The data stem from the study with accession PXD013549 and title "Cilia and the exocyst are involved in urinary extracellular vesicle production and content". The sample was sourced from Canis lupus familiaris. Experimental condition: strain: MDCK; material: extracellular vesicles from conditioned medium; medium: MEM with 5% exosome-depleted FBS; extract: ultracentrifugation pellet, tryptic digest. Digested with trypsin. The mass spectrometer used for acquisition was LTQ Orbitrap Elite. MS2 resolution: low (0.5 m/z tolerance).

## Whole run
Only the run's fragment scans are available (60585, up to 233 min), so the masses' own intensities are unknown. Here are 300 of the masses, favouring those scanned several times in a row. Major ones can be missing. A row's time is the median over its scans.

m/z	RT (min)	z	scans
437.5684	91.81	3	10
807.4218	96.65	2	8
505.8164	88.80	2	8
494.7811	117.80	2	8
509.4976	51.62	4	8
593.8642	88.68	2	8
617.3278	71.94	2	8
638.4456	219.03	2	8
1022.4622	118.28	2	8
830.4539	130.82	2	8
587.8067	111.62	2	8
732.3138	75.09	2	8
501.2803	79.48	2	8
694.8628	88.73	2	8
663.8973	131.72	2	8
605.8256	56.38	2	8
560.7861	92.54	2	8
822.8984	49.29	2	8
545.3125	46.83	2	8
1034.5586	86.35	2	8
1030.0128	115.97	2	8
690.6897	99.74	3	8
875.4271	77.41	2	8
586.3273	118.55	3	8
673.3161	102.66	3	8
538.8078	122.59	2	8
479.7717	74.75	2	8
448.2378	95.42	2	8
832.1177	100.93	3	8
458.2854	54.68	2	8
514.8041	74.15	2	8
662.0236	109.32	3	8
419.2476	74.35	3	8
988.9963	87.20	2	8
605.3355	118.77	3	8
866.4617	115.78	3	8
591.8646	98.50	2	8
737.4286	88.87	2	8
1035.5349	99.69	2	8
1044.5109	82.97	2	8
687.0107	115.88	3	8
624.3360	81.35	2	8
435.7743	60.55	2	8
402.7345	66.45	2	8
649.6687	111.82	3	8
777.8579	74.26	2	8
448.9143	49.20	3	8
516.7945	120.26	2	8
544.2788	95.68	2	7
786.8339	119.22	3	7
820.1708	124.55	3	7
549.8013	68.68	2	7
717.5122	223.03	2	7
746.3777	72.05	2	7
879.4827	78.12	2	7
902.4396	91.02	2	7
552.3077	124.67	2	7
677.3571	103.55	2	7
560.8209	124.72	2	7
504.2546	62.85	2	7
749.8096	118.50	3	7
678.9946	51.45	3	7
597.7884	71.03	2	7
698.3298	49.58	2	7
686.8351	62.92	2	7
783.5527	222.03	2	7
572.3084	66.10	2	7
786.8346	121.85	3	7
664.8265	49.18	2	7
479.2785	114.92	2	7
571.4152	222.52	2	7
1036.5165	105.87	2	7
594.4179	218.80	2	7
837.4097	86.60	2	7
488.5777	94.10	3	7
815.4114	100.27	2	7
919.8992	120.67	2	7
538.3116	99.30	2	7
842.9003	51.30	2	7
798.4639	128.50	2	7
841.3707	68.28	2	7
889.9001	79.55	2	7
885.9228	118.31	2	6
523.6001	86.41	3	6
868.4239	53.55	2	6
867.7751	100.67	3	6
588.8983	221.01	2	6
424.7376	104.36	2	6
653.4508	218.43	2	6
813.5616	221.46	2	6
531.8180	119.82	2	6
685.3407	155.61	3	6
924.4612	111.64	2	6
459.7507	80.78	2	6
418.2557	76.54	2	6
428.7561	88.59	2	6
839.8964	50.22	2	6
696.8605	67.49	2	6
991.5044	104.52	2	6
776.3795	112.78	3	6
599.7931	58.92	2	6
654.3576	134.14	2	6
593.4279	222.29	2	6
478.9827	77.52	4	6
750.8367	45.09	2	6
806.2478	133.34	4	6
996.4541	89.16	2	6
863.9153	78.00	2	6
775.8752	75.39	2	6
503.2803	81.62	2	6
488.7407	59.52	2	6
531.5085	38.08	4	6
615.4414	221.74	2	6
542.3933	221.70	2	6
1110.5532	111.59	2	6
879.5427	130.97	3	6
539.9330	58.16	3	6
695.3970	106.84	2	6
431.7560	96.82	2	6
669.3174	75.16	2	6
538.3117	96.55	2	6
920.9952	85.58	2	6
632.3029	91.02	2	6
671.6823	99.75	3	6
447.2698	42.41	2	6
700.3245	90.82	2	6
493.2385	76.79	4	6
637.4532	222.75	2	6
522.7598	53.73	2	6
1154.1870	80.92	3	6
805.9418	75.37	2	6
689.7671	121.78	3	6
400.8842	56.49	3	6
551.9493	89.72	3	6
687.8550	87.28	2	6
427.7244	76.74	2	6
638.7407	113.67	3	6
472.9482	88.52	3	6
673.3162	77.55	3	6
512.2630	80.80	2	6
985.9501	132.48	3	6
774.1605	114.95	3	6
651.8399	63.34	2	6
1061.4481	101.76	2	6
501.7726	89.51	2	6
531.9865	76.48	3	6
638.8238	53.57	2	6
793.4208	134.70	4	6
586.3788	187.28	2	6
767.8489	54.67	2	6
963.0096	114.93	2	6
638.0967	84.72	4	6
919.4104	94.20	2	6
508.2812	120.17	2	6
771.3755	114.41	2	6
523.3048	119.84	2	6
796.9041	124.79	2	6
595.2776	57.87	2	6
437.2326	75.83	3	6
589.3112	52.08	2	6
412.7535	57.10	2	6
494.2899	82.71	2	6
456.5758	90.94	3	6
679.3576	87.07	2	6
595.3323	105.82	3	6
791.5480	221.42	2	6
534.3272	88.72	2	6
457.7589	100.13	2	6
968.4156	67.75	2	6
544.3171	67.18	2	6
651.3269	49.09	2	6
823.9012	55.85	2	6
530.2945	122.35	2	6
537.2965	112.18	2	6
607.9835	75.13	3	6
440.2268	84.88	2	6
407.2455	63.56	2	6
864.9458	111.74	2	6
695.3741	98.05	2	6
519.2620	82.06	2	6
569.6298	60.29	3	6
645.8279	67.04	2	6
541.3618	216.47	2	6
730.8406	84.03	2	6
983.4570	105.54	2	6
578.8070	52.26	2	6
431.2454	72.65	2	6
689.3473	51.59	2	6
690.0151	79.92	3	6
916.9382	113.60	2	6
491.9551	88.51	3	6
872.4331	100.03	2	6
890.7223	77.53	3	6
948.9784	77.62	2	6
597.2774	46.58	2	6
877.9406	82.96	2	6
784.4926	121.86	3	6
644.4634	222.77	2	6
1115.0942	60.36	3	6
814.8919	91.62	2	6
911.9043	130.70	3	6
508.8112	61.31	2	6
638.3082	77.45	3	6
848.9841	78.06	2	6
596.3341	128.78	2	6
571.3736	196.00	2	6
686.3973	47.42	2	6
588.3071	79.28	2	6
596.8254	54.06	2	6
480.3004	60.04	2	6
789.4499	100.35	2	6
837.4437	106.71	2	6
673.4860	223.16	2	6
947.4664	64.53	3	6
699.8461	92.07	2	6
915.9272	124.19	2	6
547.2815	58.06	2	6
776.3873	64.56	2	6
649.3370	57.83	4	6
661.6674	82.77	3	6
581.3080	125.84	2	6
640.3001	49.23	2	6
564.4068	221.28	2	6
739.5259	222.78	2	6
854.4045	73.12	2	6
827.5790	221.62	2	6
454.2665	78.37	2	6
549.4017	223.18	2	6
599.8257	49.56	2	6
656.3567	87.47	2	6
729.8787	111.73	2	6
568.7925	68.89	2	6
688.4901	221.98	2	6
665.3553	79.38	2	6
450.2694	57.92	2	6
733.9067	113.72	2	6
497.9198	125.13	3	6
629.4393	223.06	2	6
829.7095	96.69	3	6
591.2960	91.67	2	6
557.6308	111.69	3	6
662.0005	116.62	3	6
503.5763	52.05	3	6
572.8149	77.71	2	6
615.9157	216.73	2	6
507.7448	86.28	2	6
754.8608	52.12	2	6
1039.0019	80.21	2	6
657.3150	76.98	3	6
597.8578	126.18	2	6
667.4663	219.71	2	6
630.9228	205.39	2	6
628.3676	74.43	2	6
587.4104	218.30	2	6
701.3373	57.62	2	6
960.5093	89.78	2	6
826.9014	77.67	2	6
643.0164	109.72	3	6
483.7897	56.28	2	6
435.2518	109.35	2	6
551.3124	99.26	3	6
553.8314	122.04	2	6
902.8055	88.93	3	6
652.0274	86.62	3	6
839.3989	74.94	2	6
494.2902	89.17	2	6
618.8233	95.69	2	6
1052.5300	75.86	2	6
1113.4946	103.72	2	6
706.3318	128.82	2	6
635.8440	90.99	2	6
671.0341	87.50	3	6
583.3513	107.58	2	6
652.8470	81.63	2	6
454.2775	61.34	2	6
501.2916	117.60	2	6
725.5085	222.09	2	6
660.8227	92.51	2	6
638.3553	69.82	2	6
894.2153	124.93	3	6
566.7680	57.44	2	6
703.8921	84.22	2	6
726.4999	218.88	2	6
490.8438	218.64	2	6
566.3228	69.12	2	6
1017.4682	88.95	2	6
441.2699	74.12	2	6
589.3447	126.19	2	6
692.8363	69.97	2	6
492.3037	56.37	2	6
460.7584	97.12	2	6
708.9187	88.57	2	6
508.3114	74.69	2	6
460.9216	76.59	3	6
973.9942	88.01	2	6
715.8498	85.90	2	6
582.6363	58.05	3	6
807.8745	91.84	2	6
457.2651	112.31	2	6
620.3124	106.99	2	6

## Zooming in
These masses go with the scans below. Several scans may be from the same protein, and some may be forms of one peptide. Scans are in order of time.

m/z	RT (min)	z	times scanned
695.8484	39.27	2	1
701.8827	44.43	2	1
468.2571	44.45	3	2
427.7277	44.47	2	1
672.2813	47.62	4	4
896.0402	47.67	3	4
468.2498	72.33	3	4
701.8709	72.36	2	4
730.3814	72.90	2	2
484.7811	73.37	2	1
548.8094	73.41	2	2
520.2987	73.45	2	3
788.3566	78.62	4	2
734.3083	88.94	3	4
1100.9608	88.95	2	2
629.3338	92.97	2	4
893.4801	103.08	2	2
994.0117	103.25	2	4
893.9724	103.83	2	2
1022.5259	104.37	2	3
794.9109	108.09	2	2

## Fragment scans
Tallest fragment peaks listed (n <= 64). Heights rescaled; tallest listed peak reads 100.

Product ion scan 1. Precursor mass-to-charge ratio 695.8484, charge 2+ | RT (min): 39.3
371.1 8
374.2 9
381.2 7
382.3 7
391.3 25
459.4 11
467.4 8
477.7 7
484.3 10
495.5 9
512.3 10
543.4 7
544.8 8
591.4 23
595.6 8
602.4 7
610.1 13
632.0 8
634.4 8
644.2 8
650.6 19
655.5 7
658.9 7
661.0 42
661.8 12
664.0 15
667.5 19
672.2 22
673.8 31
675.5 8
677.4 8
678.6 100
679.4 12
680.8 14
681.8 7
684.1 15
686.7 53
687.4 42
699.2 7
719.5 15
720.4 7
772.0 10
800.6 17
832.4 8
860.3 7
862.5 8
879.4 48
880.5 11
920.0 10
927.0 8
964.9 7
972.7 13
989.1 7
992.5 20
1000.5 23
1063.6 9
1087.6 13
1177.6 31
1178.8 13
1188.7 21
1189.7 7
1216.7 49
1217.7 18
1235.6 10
First choice: GRGGAIC[Carbamidomethyl]QTVSER [confident]
Protein: Agrin (AGRN, A0A8C0RWB1)
Fragment ions: 686.7: prec-H2O++, 1216.7: b12+, 879.4: y7+, 1177.6: y11+, 391.3: y3+, 591.4: y5+, 1000.5: b10+, 1188.7: a12+, 992.5: y8+, 667.5: y12++, 1217.7: b12+ M+1, 800.6: b8+, 719.5: y6+, 1087.6: b11+, 880.5: y7+ M+1, 512.3: b6+, 374.2: y3-NH3+, 1063.6: y9+, 862.5: y7-NH3+, 655.5: b7-NH3+, 720.4: y6+ M+1, 382.3: b5-NH3+, 381.2: b5-H2O+

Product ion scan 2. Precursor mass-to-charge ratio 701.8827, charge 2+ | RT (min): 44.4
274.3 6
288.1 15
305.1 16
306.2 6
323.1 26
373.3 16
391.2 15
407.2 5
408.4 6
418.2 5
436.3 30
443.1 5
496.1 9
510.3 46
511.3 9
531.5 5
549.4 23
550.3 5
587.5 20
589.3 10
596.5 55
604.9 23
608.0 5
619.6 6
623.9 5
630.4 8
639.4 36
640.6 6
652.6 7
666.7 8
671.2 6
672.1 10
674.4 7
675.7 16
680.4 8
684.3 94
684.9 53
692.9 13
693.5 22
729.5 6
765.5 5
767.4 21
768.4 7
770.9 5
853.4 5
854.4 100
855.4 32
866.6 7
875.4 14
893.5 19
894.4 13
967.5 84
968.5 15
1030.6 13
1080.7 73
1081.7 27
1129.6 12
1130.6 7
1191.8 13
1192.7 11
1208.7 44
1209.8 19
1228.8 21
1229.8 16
First choice: GHQLLSQEHVVR [confident]
Protein: Agrin (AGRN, A0A8C0RWB1)
Fragment ions: 854.4: y7+, 967.5: y8+, 1080.7: y9+, 510.3: y4+, 1208.7: y10+, 639.4: y5+, 855.4: y7+ M+1, 436.3: b4+, 1081.7: y9+ M+1, 323.1: b3+, 604.9: y10++, 549.4: b5+, 767.4: y6+, 1209.8: y10+ M+1, 893.5: b8+, 373.3: y3+, 305.1: b3-H2O+, 968.5: y8+ M+1, 875.4: b8-H2O+, 1030.6: b9+, 692.9: prec-H2O++, 894.4: b8+ M+1, 1129.6: b10+, 511.3: y4+ M+1, 768.4: y6+ M+1, 1130.6: b10+ M+1, 640.6: y5+ M+1, 408.4: a4+, 274.3: y2+, 550.3: b5+ M+1, 418.2: b4-H2O+

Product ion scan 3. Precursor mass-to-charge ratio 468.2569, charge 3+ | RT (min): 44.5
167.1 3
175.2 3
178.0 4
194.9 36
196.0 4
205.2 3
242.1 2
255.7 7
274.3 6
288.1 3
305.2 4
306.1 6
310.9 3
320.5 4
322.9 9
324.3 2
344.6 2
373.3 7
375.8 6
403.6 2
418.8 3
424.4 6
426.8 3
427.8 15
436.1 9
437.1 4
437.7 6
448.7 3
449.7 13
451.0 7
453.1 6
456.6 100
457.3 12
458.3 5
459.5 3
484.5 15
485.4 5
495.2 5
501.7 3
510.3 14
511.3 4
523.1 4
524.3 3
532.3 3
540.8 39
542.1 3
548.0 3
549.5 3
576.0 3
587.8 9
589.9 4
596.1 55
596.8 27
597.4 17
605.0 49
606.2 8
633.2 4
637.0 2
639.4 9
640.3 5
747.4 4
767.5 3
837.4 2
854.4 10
The same neutral mass as scan 2, in a different charge state and at about the same time. Recurring here: scan 2's b3+, b4+, y3+, y4+, y5+, y6+, y7+ and y10++.
First choice: GHQLLSQEHVVR [confident]
Protein: Agrin (AGRN, A0A8C0RWB1)
Fragment ions: 605.0: y10++, 540.8: y9++, 194.9: b2+, 484.5: y8++, 427.8: y7++, 510.3: y4+, 854.4: y7+, 436.1: b4+, 639.4: y5+, 322.9: b3+, 373.3: y3+, 511.3: y4+ M+1, 437.1: b4+ M+1, 167.1: a2+, 767.5: y6+, 175.2: y1+

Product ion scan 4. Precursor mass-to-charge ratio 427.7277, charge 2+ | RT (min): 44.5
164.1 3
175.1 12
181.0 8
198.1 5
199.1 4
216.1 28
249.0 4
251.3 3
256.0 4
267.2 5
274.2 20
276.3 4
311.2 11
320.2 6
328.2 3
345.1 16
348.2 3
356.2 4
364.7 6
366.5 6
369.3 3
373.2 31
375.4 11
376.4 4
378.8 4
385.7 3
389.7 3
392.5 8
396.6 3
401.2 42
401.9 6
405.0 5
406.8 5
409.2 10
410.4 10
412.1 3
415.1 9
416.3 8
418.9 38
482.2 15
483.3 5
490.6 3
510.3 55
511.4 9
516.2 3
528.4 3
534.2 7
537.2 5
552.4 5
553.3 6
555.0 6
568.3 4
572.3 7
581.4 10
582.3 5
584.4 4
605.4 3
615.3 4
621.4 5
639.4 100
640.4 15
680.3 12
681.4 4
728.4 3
Compared with scan 3, the neutral mass is about 548.31 Da lighter. Recurring here: scan 3's y1+, y3+, y4+ and y5+.
First choice: SQEHVVR [confident]
Protein: Agrin (AGRN, A0A8C0RWB1)
Fragment ions: 639.4: y5+, 510.3: y4+, 418.9: prec-H2O++, 373.2: y3+, 216.1: b2+, 274.2: y2+, 345.1: b3+, 640.4: y5+ M+1, 482.2: b4+, 680.3: b6+, 175.1: y1+, 375.4: y6-H2O++, 311.2: y5-H2O++, 581.4: b5+, 511.4: y4+ M+1, 621.4: y5-H2O+, 198.1: b2-H2O+, 483.3: b4+ M+1, 582.3: b5+ M+1, 356.2: y3-NH3+, 681.4: b6+ M+1, 328.2: b3-NH3+

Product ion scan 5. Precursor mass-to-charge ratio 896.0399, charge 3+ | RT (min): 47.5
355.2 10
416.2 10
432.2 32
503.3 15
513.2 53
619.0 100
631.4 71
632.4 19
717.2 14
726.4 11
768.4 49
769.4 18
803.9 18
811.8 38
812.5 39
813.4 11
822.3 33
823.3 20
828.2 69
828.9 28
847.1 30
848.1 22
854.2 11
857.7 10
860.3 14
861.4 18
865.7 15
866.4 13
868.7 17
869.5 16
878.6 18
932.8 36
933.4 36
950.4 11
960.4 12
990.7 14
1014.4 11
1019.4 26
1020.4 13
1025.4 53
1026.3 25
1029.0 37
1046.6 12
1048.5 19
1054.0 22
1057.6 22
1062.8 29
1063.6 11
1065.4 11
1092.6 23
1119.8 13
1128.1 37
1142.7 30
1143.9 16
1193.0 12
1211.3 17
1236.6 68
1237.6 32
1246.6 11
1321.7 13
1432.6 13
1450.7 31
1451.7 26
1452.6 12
First choice: FGPTC[Carbamidomethyl]SGDKNPC[Carbamidomethyl]EPNPC[Carbamidomethyl]HGAAPC[Carbamidomethyl]R [confident]
Protein: Agrin (AGRN, A0A8C0RWB1)
Fragment ions: 619.0: y11++, 631.4: y6+, 828.2: y22+++, 1236.6: y11+, 1025.4: y9+, 513.2: y9++, 768.4: y7+, 811.8: y14++, 1128.1: b21++, 932.8: y16++, 822.3: b8+, 432.2: y3+, 1237.6: y11+ M+1, 1450.7: b13+, 847.1: y23+++, 1142.7: y20++, 1062.8: y19++, 1019.4: y18++ or b18-H2O++, 1451.7: b13+ M+1, 1026.3: y9+ M+1, 1092.6: b20++, 823.3: b8+ M+1, 632.4: y6+ M+1, 769.4: y7+ M+1, 503.3: y4+, 990.7: y17++, 1432.6: b13-H2O+, 1321.7: b12+, 1193.0: y21++, 950.4: b9+

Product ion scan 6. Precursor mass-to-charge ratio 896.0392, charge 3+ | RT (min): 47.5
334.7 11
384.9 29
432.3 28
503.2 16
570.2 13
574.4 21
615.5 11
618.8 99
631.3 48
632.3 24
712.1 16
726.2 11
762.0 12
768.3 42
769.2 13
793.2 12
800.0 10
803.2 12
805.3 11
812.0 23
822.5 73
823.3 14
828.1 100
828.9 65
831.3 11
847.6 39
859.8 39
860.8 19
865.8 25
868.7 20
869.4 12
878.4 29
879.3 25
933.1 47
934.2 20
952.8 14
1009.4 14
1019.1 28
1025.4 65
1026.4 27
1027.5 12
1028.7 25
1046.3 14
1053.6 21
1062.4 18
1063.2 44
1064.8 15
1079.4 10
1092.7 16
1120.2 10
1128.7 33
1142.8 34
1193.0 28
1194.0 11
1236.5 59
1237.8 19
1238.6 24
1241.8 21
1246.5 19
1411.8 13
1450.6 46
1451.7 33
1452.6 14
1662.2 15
The same precursor as scan 5 and at about the same time. Shared peaks include scan 5's y11+, y11++, y14++, y16++, y19++, y20++, y21++ and y22+++.
First choice: FGPTC[Carbamidomethyl]SGDKNPC[Carbamidomethyl]EPNPC[Carbamidomethyl]HGAAPC[Carbamidomethyl]R [confident]
Protein: Agrin (AGRN, A0A8C0RWB1)
Fragment ions: 828.1: y22+++, 618.8: y11++, 822.5: b15-H2O++ or b8+, 1025.4: y9+, 1236.5: y11+, 631.3: y6+, 933.1: y16++, 1450.6: b13+, 768.3: y7+, 1142.8: y20++, 1451.7: b13+ M+1, 384.9: y7++, 1019.1: y18++, 432.3: y3+, 1193.0: y21++, 1026.4: y9+ M+1, 1028.7: b18++, 632.3: y6+ M+1, 812.0: y14++, 1241.8: y22++, 1053.6: y19-H2O++, 574.4: y5+, 868.7: y15++, 1062.4: y19++, 503.2: y4+, 1092.7: b20++, 769.2: y7+ M+1, 570.2: y10++, 831.3: b15++, 726.2: b13++

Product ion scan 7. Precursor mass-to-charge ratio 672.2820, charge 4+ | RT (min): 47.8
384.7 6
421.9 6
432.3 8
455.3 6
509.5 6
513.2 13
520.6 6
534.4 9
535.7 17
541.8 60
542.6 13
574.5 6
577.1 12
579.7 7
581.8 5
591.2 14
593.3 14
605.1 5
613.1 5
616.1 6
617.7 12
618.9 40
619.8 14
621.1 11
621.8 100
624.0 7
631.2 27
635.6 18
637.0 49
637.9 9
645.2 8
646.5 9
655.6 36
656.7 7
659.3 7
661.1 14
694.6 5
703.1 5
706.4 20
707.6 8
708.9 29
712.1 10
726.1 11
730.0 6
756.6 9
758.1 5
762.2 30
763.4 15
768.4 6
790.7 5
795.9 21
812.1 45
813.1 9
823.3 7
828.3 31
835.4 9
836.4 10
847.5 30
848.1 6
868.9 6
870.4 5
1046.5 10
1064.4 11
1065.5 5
The same neutral mass as scan 5, at another charge and at about the same time. Shared peaks include scan 5's y3+, y6+, y7+, y9++, y11++, y14++ and y22+++.
First choice: FGPTC[Carbamidomethyl]SGDKNPC[Carbamidomethyl]EPNPC[Carbamidomethyl]HGAAPC[Carbamidomethyl]R [confident]
Protein: Agrin (AGRN, A0A8C0RWB1)
Fragment ions: 541.8: y14+++, 812.1: y14++, 618.9: y11++, 828.3: y22+++, 762.2: y20+++, 708.9: y19+++, 631.2: y6+, 795.9: y21+++, 513.2: y9++, 726.1: b13++, 1064.4: b10+, 1046.5: b10-H2O+, 432.3: y3+, 768.4: y7+, 868.9: y15++, 384.7: y7++, 1065.5: b10+ M+1

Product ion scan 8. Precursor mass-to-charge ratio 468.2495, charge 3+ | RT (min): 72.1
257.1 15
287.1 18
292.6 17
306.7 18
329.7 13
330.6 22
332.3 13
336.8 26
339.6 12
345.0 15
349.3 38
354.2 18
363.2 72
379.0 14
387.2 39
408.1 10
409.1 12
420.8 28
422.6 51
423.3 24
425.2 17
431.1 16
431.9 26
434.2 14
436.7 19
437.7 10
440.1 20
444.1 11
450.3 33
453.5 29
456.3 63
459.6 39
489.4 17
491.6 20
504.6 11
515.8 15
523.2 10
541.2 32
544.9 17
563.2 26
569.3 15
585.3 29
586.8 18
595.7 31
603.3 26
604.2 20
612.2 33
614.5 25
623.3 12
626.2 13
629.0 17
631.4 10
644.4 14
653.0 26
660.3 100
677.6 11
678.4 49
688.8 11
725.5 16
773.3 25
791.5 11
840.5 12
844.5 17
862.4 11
First choice: SKEPVALDTWTR [confident]
Protein: Agrin (AGRN, A0A8C0RWB1)
Fragment ions: 363.2: b7++, 678.4: y5+, 612.2: b6+, 541.2: b5+, 420.8: b8++, 563.2: y4+, 431.9: y7++, 306.7: b6++, 425.2: b4-NH3+, 725.5: b7+, 345.0: b3+, 840.5: b8+, 862.4: y7+, 791.5: y6+, 523.2: b5-H2O+

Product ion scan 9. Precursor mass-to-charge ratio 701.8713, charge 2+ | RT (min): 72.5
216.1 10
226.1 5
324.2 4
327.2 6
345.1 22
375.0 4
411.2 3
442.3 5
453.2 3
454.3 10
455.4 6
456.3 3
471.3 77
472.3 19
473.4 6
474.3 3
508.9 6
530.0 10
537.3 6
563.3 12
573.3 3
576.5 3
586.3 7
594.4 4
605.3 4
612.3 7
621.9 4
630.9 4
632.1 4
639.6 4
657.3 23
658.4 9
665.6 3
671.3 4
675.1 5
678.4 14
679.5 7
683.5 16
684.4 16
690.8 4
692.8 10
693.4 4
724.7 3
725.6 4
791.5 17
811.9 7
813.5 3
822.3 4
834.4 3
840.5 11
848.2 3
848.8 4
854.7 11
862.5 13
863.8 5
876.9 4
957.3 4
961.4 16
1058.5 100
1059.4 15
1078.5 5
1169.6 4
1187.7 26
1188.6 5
The same neutral mass as scan 8, in a different charge state and at about the same time. Recurring here: scan 8's b3+, b6+, b7+, b8+, y4+, y5+, y6+ and y7+.
First choice: SKEPVALDTWTR [confident]
Protein: Agrin (AGRN, A0A8C0RWB1)
Fragment ions: 1058.5: y9+, 471.3: b9++, 1187.7: y10+, 345.1: b3+, 791.5: y6+, 961.4: y8+, 1059.4: y9+ M+1, 678.4: y5+, 862.5: y7+, 563.3: y4+, 840.5: b8+, 216.1: b2+, 692.8: prec-H2O++, 530.0: y9++, 612.3: b6+, 679.5: y5+ M+1, 327.2: b3-H2O+, 1188.6: y10+ M+1, 442.3: b4+, 1169.6: y10-H2O+, 725.6: b7+

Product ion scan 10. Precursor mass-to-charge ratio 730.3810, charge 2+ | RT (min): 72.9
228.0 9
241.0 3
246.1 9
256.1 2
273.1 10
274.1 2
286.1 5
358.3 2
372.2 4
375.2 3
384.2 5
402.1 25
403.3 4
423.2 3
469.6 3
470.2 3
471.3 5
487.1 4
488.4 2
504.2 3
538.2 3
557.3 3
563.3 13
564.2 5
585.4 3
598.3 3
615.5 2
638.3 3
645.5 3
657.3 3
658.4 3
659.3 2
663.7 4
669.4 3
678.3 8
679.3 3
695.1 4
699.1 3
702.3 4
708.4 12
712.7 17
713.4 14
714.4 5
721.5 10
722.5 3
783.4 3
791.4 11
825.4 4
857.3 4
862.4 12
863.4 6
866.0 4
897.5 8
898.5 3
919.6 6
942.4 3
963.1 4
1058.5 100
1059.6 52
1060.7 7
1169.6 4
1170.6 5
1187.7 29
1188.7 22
Compared with scan 9, this peptide measures about 57.02 Da heavier. The peaks in common include scan 9's y4+, y5+, y6+, y7+, y9+ and y10+. Moved by the same mass: scan 9's b2+ to 273.1, b3+ to 402.1, b6+ to 669.4, b8+ to 897.5.
First choice: [Carbamidomethyl]-SKEPVALDTWTR [leaning] / SK[Carbamidomethyl]EPVALDTWTR [doubtful]
Localization is not certain.
Protein: Agrin (AGRN, A0A8C0RWB1), if the peptide is right
Fragment ions for the leading candidate: 1058.5: y9+, 1059.6: y9+ M+1, 1187.7: y10+, 402.1: b3+, 1188.7: y10+ M+1, 563.3: y4+, 862.4: y7+, 791.4: y6+, 273.1: b2+, 721.5: prec-H2O++, 897.5: b8+, 678.3: y5+, 863.4: y7+ M+1, 384.2: b3-H2O+, 1170.6: y10-NH3+, 564.2: y4+ M+1, 471.3: a4+, 403.3: b3+ M+1, 1169.6: y10-H2O+, 669.4: b6+, 679.3: y5+ M+1, 898.5: b8+ M+1, 658.4: y11++, 598.3: b5+, 256.1: b2-NH3+

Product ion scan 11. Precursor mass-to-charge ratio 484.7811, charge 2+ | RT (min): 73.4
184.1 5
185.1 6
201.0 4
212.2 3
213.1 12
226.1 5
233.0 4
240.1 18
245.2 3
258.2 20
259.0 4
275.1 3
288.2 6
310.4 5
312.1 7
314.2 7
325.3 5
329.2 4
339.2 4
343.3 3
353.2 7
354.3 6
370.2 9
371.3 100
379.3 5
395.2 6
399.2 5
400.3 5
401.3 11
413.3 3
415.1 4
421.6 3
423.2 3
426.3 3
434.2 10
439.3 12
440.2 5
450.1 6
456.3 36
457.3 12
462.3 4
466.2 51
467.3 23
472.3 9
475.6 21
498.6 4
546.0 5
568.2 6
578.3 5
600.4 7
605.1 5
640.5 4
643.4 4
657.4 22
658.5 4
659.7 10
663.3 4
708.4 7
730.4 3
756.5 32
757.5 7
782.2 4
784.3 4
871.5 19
First choice: PDVGQALLR [confident]
Protein: Agrin (AGRN, A0A8C0RWB1)
Fragment ions: 756.5: y7+, 657.4: y6+, 475.6: prec-H2O++, 871.5: y8+, 213.1: b2+, 401.3: y3+, 472.3: y4+, 312.1: b3+, 600.4: y5+, 757.5: y7+ M+1, 185.1: a2+, 288.2: y2+, 568.2: b6+, 663.3: b7-H2O+, 658.5: y6+ M+1

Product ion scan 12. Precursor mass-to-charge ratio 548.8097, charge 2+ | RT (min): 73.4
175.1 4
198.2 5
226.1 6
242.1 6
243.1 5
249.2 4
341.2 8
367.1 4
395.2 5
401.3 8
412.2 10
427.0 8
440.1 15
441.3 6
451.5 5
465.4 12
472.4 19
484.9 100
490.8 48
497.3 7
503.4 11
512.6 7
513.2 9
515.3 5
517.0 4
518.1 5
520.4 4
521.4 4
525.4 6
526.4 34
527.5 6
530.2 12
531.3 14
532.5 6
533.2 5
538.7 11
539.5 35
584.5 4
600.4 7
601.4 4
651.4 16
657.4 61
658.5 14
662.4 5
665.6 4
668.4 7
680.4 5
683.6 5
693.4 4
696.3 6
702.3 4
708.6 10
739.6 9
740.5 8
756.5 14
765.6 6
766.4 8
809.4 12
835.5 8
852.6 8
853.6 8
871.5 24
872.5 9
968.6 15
Relative to scan 11, this peptide measures about 128.06 Da heavier. Recurring here: scan 11's y3+, y4+, y5+, y6+, y7+ and y8+. Moved by the same mass: scan 11's b2+ to 341.2 (b3+ here), b3+ to 440.1 (b4+ here), b6+ to 696.3 (b7+ here).
First choice: [Carbamidomethyl]-APDVGQALLR [fairly confident]
Protein: Agrin (AGRN, A0A8C0RWB1)
Fragment ions: 484.9: y9++, 657.4: y6+, 539.5: prec-H2O++, 871.5: y8+, 472.4: y4+, 440.1: b4+, 968.6: y9+, 756.5: y7+, 658.5: y6+ M+1, 809.4: b8+, 412.2: a4+, 872.5: y8+ M+1, 401.3: y3+, 341.2: b3+, 600.4: y5+, 497.3: b5+, 441.3: b4+ M+1, 226.1: b2+, 696.3: b7+, 198.2: a2+, 175.1: y1+

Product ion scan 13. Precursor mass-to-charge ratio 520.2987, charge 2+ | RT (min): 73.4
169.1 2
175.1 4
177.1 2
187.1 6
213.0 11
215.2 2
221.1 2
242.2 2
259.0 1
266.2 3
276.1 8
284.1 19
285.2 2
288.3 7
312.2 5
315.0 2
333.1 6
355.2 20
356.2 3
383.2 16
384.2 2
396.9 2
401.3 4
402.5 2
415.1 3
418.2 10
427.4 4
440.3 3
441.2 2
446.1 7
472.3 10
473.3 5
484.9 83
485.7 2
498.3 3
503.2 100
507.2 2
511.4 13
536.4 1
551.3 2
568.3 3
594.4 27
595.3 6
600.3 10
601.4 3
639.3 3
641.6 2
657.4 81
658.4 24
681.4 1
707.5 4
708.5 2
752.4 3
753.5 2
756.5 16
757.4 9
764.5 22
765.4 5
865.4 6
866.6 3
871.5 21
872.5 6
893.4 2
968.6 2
Relative to scan 12, the neutral mass is about 57.02 Da lighter. Shared peaks include that scan's y1+, y3+, y4+, y5+, y6+, y7+, y8+ and y9++. Shifted by that mass: scan 12's b2+ to 169.1, b3+ to 284.1, b4+ to 383.2, b5+ to 440.3, b7+ to 639.3.
First choice: APDVGQALLR [confident]
Protein: Agrin (AGRN, A0A8C0RWB1)
Fragment ions: 484.9: y9++, 657.4: y6+, 658.4: y6+ M+1, 871.5: y8+, 355.2: a4+, 284.1: b3+, 383.2: b4+, 756.5: y7+, 511.4: prec-H2O++, 600.3: y5+, 472.3: y4+, 757.4: y7+ M+1, 288.3: y2+, 865.4: b9+, 872.5: y8+ M+1, 401.3: y3+, 175.1: y1+, 752.4: b8+, 568.3: b6+, 266.2: b3-H2O+, 440.3: b5+, 639.3: b7+, 601.4: y5+ M+1, 753.5: b8+ M+1, 169.1: b2+

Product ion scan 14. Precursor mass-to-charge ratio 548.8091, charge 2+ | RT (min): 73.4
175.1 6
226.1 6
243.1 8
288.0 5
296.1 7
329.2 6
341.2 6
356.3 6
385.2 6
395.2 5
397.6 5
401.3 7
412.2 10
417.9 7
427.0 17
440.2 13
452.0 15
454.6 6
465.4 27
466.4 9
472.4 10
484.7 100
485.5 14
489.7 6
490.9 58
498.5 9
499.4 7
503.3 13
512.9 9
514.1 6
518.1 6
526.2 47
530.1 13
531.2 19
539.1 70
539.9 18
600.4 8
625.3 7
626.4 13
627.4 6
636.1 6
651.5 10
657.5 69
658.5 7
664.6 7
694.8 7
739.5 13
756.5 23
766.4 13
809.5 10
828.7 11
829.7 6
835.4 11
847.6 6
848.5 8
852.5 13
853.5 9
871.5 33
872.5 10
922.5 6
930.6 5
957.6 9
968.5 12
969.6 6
Same precursor as scan 12 and at about the same time. Shared peaks include that scan's y3+, y4+, y5+, y6+, y7+, y8+, y9+ and y9++.
First choice: [Carbamidomethyl]-APDVGQALLR [leaning]
Protein: Agrin (AGRN, A0A8C0RWB1), if the peptide is right
Fragment ions: 484.7: y9++, 657.5: y6+, 871.5: y8+, 756.5: y7+, 440.2: b4+, 968.5: y9+, 809.5: b8+, 872.5: y8+ M+1, 412.2: a4+, 472.4: y4+, 600.4: y5+, 625.3: b6+, 401.3: y3+, 658.5: y6+ M+1, 922.5: b9+, 226.1: b2+, 329.2: y6++, 175.1: y1+, 969.6: y9+ M+1, 341.2: b3+

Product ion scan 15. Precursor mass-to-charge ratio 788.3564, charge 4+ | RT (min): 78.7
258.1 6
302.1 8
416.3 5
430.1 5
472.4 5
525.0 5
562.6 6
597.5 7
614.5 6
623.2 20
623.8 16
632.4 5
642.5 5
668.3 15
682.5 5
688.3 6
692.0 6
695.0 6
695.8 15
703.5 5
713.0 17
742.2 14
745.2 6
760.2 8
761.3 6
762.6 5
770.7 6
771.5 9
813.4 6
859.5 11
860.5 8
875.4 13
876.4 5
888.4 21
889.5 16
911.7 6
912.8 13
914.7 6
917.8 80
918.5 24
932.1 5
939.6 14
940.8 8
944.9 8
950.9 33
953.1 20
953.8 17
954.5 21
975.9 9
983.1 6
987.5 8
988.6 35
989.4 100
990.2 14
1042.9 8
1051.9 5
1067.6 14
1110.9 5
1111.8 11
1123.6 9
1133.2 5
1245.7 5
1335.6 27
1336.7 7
First choice: SVDVSSFAHHPC[Carbamidomethyl]TQASGHPC[Carbamidomethyl]LN[Deamidated]GASC[Carbamidomethyl]LPR [fairly confident]
Protein: Agrin (AGRN, A0A8C0RWB1)
Fragment ions: 917.8: y25+++, 988.6: y9+, 950.9: y26+++, 953.8: b18++, 1067.6: b10+, 875.4: y8+, 859.5: y23+++, 302.1: b3+, 760.2: y7+, 1042.9: y19++, 692.0: y12++, 1110.9: y20++, 703.5: y6+, 632.4: y5+, 876.4: y8+ M+1, 1245.7: y11+

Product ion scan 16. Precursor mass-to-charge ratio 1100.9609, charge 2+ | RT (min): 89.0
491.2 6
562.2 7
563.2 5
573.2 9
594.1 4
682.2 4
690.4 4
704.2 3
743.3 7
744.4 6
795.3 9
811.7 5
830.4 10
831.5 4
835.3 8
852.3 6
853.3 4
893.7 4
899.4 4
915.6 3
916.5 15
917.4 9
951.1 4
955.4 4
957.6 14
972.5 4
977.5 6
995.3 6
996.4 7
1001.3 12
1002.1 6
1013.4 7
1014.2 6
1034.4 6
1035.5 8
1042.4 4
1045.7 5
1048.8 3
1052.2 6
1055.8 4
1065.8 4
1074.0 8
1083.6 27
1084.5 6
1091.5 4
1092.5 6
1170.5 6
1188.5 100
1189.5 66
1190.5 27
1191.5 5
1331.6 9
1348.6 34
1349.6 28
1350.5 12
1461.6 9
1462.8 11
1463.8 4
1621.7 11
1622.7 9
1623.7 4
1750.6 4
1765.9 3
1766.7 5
First choice: EASYEC[Carbamidomethyl]LC[Carbamidomethyl]PGGFSGLHC[Carbamidomethyl]EK [confident]
Protein: Agrin (AGRN, A0A8C0RWB1)
Fragment ions: 1188.5: y11+, 1189.5: y11+ M+1, 1348.6: y12+, 1349.6: y12+ M+1, 957.6: y16++, 1001.3: y17++, 1621.7: y14+, 830.4: y7+, 573.2: y4+, 1461.6: y13+, 1622.7: y14+ M+1, 835.3: b7-H2O+, 743.3: y6+, 1013.4: b8+, 562.2: b5-H2O+, 1034.4: y9+, 995.3: b8-H2O+, 1170.5: y11-H2O+, 977.5: y8+, 831.5: y7+ M+1, 1091.5: y10+, 853.3: b7+, 1750.6: y15+

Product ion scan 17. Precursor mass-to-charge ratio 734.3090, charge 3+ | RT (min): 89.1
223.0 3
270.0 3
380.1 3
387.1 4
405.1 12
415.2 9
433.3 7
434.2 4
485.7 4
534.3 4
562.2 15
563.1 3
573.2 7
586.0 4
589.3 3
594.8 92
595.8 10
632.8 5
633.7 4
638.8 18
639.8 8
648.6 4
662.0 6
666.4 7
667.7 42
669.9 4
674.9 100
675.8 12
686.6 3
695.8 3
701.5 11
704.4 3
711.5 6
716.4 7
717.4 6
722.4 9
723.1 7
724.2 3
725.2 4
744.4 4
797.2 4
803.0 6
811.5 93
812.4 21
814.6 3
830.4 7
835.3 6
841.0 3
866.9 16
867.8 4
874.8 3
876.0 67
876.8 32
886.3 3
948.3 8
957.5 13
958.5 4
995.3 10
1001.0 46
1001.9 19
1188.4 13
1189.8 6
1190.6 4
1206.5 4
The same neutral mass as scan 16, at another charge and at about the same time. Shared peaks include scan 16's y4+, y7+, y11+, y16++ and y17++.
First choice: EASYEC[Carbamidomethyl]LC[Carbamidomethyl]PGGFSGLHC[Carbamidomethyl]EK [confident]
Protein: Agrin (AGRN, A0A8C0RWB1)
Fragment ions: 674.9: y12++, 811.5: y14++, 594.8: y11++, 876.0: y15++, 1001.0: y17++, 667.7: y17+++, 638.8: y16+++, 866.9: y15-H2O++, 562.2: b5-H2O+, 1188.4: y11+, 957.5: y16++, 995.3: b8-H2O+, 722.4: y13-H2O++ or b6-H2O+, 948.3: y16-H2O++, 830.4: y7+, 573.2: y4+, 835.3: b7-H2O+, 1206.5: b11-H2O+, 563.1: b5-H2O+ M+1

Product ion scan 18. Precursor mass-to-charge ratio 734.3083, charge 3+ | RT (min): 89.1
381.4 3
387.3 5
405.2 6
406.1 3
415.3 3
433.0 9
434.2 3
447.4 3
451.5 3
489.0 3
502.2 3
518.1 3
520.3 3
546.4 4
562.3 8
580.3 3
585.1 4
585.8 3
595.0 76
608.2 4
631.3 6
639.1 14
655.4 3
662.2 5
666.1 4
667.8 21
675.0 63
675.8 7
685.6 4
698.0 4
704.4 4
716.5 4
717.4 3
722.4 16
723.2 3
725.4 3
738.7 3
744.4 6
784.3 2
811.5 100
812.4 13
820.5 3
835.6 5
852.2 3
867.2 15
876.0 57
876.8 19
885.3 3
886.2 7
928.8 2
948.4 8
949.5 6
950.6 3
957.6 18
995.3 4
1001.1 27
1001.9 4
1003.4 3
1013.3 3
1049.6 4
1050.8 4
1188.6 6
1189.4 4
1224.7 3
The same precursor as scan 17 and at about the same time. Shared peaks include that scan's y11++, y12++, y14++, y15++, y16++, y16+++, y17++ and y17+++.
First choice: EASYEC[Carbamidomethyl]LC[Carbamidomethyl]PGGFSGLHC[Carbamidomethyl]EK [confident]
Protein: Agrin (AGRN, A0A8C0RWB1)
Fragment ions: 811.5: y14++, 595.0: y11++, 675.0: y12++, 876.0: y15++, 1001.1: y17++, 667.8: y17+++, 957.6: y16++, 722.4: y13-H2O++ or b6-H2O+, 867.2: y15-H2O++ or y15-NH3++, 639.1: y16+++, 433.0: b4-H2O+, 562.3: b5-H2O+, 1188.6: y11+, 1189.4: y11+ M+1, 546.4: y10++, 434.2: b4-H2O+ M+1, 580.3: b5+, 1013.3: b8+

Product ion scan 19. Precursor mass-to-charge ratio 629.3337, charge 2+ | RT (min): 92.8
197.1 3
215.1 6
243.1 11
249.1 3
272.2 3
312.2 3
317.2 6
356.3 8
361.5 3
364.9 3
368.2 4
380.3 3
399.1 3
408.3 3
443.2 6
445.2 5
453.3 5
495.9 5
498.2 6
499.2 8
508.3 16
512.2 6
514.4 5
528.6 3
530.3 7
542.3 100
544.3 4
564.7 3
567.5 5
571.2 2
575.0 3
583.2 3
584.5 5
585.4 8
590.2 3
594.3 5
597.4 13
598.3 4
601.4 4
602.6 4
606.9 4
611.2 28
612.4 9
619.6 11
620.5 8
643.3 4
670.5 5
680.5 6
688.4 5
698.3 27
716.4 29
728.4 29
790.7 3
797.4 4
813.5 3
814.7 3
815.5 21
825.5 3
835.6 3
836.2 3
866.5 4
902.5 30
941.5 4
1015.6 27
First choice: LELSSWPGAAAR [confident]
Protein: Agrin (AGRN, A0A8C0RWB1)
Fragment ions: 542.3: y6+, 902.5: y9+, 728.4: y7+, 716.4: b6+, 1015.6: y10+, 698.3: b6-H2O+, 815.5: y8+, 508.3: y10++, 243.1: b2+, 356.3: b3+, 530.3: b5+, 443.2: b4+, 215.1: a2+, 317.2: y3+, 688.4: a6+, 445.2: y5+, 797.4: y8-H2O+, 941.5: b9+, 408.3: y8++, 813.5: b7+

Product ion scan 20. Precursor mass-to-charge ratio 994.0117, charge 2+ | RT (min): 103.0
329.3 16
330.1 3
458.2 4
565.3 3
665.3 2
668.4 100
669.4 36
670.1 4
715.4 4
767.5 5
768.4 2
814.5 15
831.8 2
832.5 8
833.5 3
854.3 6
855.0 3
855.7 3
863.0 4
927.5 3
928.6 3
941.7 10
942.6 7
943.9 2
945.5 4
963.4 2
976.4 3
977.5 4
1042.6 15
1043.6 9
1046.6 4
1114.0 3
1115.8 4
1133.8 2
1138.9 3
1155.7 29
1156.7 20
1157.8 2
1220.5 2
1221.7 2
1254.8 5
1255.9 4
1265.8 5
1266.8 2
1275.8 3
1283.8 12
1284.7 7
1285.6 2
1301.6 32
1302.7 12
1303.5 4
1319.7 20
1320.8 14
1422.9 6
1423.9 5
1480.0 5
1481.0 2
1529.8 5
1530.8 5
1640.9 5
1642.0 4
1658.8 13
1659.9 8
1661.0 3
First choice: FDTGSGPAVLTSSVPIEPGR [confident]
Protein: Agrin (AGRN, A0A8C0RWB1)
Fragment ions: 668.4: y6+, 669.4: y6+ M+1, 1301.6: b14-H2O+, 1155.7: y11+, 1156.7: y11+ M+1, 1319.7: b14+, 329.3: y3+, 1042.6: y10+, 814.5: b9-H2O+, 1320.8: b14+ M+1, 1658.8: b17+, 1302.7: b14-H2O+ M+1, 941.7: y9+, 1043.6: y10+ M+1, 832.5: b9+, 1659.9: b17+ M+1, 942.6: y9+ M+1, 1422.9: y14+, 1530.8: b16+ M+1, 1529.8: b16+, 1423.9: y14+ M+1, 1254.8: y12+, 767.5: y7+, 1480.0: y15+, 1640.9: b17-H2O+, 1255.9: y12+ M+1, 1642.0: b17-H2O+ M+1, 458.2: y4+, 863.0: y18++, 945.5: b10+, 1046.6: b11+, 715.4: b8-H2O+, 565.3: b6+, 833.5: b9+ M+1, 927.5: b10-H2O+, 1220.5: b13+, 1221.7: b13+ M+1, 1481.0: y15+ M+1, 768.4: y7+ M+1, 1133.8: b12+

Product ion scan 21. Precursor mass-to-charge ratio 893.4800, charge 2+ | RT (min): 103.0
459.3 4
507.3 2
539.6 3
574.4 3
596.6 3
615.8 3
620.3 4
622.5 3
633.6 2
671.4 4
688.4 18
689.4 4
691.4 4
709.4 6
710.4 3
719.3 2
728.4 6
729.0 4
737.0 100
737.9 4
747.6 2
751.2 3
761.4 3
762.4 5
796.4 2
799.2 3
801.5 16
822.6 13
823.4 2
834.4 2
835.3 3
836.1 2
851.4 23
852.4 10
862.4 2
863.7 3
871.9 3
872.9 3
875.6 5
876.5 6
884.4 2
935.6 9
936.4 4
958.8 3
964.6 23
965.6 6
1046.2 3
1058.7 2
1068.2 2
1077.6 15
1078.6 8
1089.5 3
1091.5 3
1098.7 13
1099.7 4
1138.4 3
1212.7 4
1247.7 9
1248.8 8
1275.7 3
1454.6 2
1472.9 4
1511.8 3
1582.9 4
First choice: ALEPQGLLLYNGNAQGK [confident]
Protein: Agrin (AGRN, A0A8C0RWB1)
Fragment ions: 737.0: y14++, 964.6: y9+, 851.4: y8+, 688.4: y7+, 801.5: y15++, 1077.6: y10+, 1098.7: b10+, 822.6: b8+, 852.4: y8+ M+1, 1247.7: y12+, 935.6: b9+, 1248.8: y12+ M+1, 1078.6: y10+ M+1, 965.6: y9+ M+1, 709.4: b7+, 691.4: b7-H2O+, 689.4: y7+ M+1, 1099.7: b10+ M+1, 1212.7: b11+, 671.4: y7-NH3+, 1582.9: b15+, 1472.9: y14+, 574.4: y6+, 710.4: b7+ M+1, 834.4: y8-NH3+, 823.4: b8+ M+1

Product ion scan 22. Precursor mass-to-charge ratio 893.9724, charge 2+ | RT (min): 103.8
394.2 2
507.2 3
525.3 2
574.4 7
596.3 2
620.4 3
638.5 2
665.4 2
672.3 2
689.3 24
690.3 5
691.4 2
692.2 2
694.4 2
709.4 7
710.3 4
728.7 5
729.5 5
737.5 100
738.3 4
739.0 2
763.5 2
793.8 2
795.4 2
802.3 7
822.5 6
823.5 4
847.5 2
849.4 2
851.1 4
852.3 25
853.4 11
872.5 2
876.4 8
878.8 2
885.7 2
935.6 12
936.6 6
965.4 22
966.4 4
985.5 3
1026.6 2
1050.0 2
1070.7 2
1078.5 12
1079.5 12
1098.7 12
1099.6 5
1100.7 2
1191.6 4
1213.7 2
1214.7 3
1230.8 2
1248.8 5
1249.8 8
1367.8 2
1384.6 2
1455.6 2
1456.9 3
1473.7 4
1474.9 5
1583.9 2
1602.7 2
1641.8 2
Relative to scan 21, the neutral mass is about 0.98 Da heavier. Shared peaks include that scan's b7+, b8+, b9+, b10+, y6+ and y14++.
First choice: ALEPQGLLLYN[Deamidated]GNAQGK [confident]
Protein: Agrin (AGRN, A0A8C0RWB1)
Fragment ions: 737.5: y14++, 852.3: y8+, 689.3: y7+, 965.4: y9+, 1078.5: y10+, 1098.7: b10+, 935.6: b9+, 853.4: y8+ M+1, 709.4: b7+, 574.4: y6+, 822.5: b8+, 936.6: b9+ M+1, 690.3: y7+ M+1, 1099.6: b10+ M+1, 1248.8: y12+, 966.4: y9+ M+1, 1191.6: y11+, 710.3: b7+ M+1, 823.5: b8+ M+1, 1473.7: y14+, 1456.9: y14-NH3+, 1213.7: b11+, 672.3: y7-NH3+, 1583.9: b15+, 692.2: b7-NH3+

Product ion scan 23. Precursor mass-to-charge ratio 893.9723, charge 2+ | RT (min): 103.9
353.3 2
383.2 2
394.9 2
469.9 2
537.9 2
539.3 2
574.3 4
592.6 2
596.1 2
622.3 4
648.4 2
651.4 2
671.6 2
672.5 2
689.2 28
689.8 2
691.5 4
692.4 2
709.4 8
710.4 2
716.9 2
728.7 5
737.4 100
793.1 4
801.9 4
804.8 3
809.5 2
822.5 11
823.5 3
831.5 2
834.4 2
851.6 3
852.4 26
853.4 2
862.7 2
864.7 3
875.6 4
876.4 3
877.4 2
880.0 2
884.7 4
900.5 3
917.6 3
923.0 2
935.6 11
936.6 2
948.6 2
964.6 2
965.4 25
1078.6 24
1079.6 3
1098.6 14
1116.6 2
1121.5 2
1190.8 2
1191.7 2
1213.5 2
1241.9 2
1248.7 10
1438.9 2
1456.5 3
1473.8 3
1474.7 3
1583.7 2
Same precursor as scan 22 and at about the same time. The peaks in common include scan 22's y6+, y8+, y9+, y10+, y11+, y12+, y14+ and y14++.
First choice: ALEPQGLLLYN[Deamidated]GNAQGK [confident]
Protein: Agrin (AGRN, A0A8C0RWB1)
Fragment ions: 737.4: y14++, 689.2: y7+ or y13++, 852.4: y8+, 965.4: y9+, 1078.6: y10+, 1098.6: b10+, 935.6: b9+, 822.5: b8+, 1248.7: y12+, 709.4: b7+, 574.3: y6+, 801.9: y15++, 691.5: b7-H2O+, 1079.6: y10+ M+1, 823.5: b8+ M+1, 1473.8: y14+, 1474.7: y14+ M+1, 917.6: b9-H2O+, 834.4: y8-H2O+, 936.6: b9+ M+1, 1191.7: y11+, 710.4: b7+ M+1, 1583.7: b15+, 539.3: b5+, 853.4: y8+ M+1

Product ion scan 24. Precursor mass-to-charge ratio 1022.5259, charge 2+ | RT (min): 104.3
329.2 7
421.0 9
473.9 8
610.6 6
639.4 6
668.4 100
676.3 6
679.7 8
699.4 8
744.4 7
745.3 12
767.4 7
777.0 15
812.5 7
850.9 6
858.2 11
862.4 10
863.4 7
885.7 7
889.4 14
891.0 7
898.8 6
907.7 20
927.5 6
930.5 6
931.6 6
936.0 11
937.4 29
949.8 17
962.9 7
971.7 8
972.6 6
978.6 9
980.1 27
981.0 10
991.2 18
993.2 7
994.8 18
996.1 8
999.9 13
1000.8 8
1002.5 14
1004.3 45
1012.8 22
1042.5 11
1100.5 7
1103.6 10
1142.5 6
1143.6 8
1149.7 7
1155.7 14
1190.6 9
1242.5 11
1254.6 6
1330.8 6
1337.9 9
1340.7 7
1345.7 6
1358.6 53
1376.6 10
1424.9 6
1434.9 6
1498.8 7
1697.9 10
Against scan 20, the neutral mass is about 57.03 Da heavier. Recurring here: scan 20's y3+, y6+, y7+, y10+, y11+ and y12+. Shifted by that mass: that scan's b9+ to 889.4, b10+ to 1002.5, b11+ to 1103.6, b12+ to 1190.6, b14+ to 1376.6.
First choice: [Carbamidomethyl]-FDTGSGPAVLTSSVPIEPGR [leaning]
Protein: Agrin (AGRN, A0A8C0RWB1), if the peptide is right
Fragment ions: 668.4: y6+, 1358.6: b14-H2O+, 1155.7: y11+, 1002.5: b10+, 889.4: b9+, 1042.5: y10+, 1697.9: b17-H2O+, 1103.6: b11+, 1376.6: b14+, 1190.6: b12+, 812.5: y17++, 767.4: y7+, 329.2: y3+, 1254.6: y12+

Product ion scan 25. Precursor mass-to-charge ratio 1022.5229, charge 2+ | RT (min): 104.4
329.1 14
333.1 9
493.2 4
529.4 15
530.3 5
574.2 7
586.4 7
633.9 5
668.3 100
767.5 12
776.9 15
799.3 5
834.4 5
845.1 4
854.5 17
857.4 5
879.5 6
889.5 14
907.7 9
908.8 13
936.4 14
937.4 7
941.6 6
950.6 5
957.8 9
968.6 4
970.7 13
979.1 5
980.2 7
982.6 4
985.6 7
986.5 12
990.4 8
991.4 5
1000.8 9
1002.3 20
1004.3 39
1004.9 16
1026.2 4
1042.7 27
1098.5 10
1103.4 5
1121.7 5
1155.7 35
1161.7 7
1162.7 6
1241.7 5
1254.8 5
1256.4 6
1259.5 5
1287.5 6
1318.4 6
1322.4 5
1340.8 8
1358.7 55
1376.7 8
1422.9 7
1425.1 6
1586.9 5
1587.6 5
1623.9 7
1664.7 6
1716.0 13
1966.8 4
Relative to scan 20, the neutral mass is about 57.02 Da heavier. Shared peaks include scan 20's y3+, y6+, y7+, y9+, y10+, y11+, y12+ and y14+. Moved by the same mass: that scan's b9+ to 889.5, b10+ to 1002.3, b11+ to 1103.4, b14+ to 1376.7, b16+ to 1586.9.
First choice: [Carbamidomethyl]-FDTGSGPAVLTSSVPIEPGR [leaning]
Protein: Agrin (AGRN, A0A8C0RWB1), if the peptide is right
Fragment ions: 668.3: y6+, 1358.7: b14-H2O+, 1155.7: y11+, 1042.7: y10+, 1002.3: b10+, 854.5: y8+, 889.5: b9+, 329.1: y3+, 1716.0: b17+, 767.5: y7+, 1376.7: b14+, 1623.9: y17+, 1422.9: y14+, 941.6: y9+, 1254.8: y12+, 1259.5: b13-H2O+, 1586.9: b16+, 1103.4: b11+

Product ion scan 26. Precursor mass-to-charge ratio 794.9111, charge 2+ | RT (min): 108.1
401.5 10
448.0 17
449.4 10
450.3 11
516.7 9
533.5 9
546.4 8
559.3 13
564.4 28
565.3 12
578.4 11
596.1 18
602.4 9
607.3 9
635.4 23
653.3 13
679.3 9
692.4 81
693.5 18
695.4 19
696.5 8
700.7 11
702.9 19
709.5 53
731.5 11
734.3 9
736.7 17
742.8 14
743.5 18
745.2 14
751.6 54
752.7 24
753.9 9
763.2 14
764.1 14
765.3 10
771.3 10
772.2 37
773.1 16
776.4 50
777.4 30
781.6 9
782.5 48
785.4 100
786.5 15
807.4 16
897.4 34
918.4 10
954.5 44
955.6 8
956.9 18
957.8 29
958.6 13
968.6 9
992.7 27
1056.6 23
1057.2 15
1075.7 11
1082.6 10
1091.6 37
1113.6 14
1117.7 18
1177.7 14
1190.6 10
First choice: AIVDVHFDPATTFR [confident]
Protein: Agrin (AGRN, A0A8C0RWB1)
Fragment ions: 692.4: y6+, 782.5: b7+, 954.5: y8+, 1091.6: y9+, 897.4: b8+, 635.4: b6+, 702.9: y12++, 693.5: y6+ M+1, 807.4: y7+, 578.4: y5-NH3+, 1190.6: y10+, 607.3: a6+, 955.6: y8+ M+1, 546.4: y9++

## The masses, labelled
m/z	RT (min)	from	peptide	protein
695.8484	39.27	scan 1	GRGGAIC[Carbamidomethyl]QTVSER	AGRN
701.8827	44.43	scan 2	GHQLLSQEHVVR	AGRN
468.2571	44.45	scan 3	GHQLLSQEHVVR	AGRN
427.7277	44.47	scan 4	SQEHVVR	AGRN
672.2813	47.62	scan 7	FGPTC[Carbamidomethyl]SGDKNPC[Carbamidomethyl]EPNPC[Carbamidomethyl]HGAAPC[Carbamidomethyl]R	AGRN
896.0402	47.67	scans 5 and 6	FGPTC[Carbamidomethyl]SGDKNPC[Carbamidomethyl]EPNPC[Carbamidomethyl]HGAAPC[Carbamidomethyl]R	AGRN
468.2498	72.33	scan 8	SKEPVALDTWTR	AGRN
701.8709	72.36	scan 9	SKEPVALDTWTR	AGRN
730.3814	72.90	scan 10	[Carbamidomethyl]-SKEPVALDTWTR (uncertain)	AGRN, if the peptide is right
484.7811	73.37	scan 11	PDVGQALLR	AGRN
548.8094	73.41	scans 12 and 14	[Carbamidomethyl]-APDVGQALLR	AGRN
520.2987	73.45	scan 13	APDVGQALLR	AGRN
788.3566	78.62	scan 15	SVDVSSFAHHPC[Carbamidomethyl]TQASGHPC[Carbamidomethyl]LN[Deamidated]GASC[Carbamidomethyl]LPR	AGRN
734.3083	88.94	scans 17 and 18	EASYEC[Carbamidomethyl]LC[Carbamidomethyl]PGGFSGLHC[Carbamidomethyl]EK	AGRN
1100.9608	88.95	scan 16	EASYEC[Carbamidomethyl]LC[Carbamidomethyl]PGGFSGLHC[Carbamidomethyl]EK	AGRN
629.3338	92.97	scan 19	LELSSWPGAAAR	AGRN
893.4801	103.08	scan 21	ALEPQGLLLYNGNAQGK	AGRN
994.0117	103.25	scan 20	FDTGSGPAVLTSSVPIEPGR	AGRN
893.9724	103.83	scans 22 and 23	ALEPQGLLLYN[Deamidated]GNAQGK	AGRN
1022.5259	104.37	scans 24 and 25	[Carbamidomethyl]-FDTGSGPAVLTSSVPIEPGR (uncertain)	AGRN, if the peptide is right
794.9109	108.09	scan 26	AIVDVHFDPATTFR	AGRN

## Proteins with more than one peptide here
- Scans 1, 2, 3, 4, 5, 6, 7, 8, 9, 11, 12, 13, 15, 16, 17, 18, 19, 20, 21, 22, 23 and 26: 13 peptides of Agrin (AGRN, A0A8C0RWB1). These scans cover residues 1221-1244, 1422-1438, 1454-1473, 1550-1561, 1601-1624, 1638-1650, 1735-1746 and 1815-1874 of its 2065 residues. Scans 10, 14, 24 and 25 may belong here too.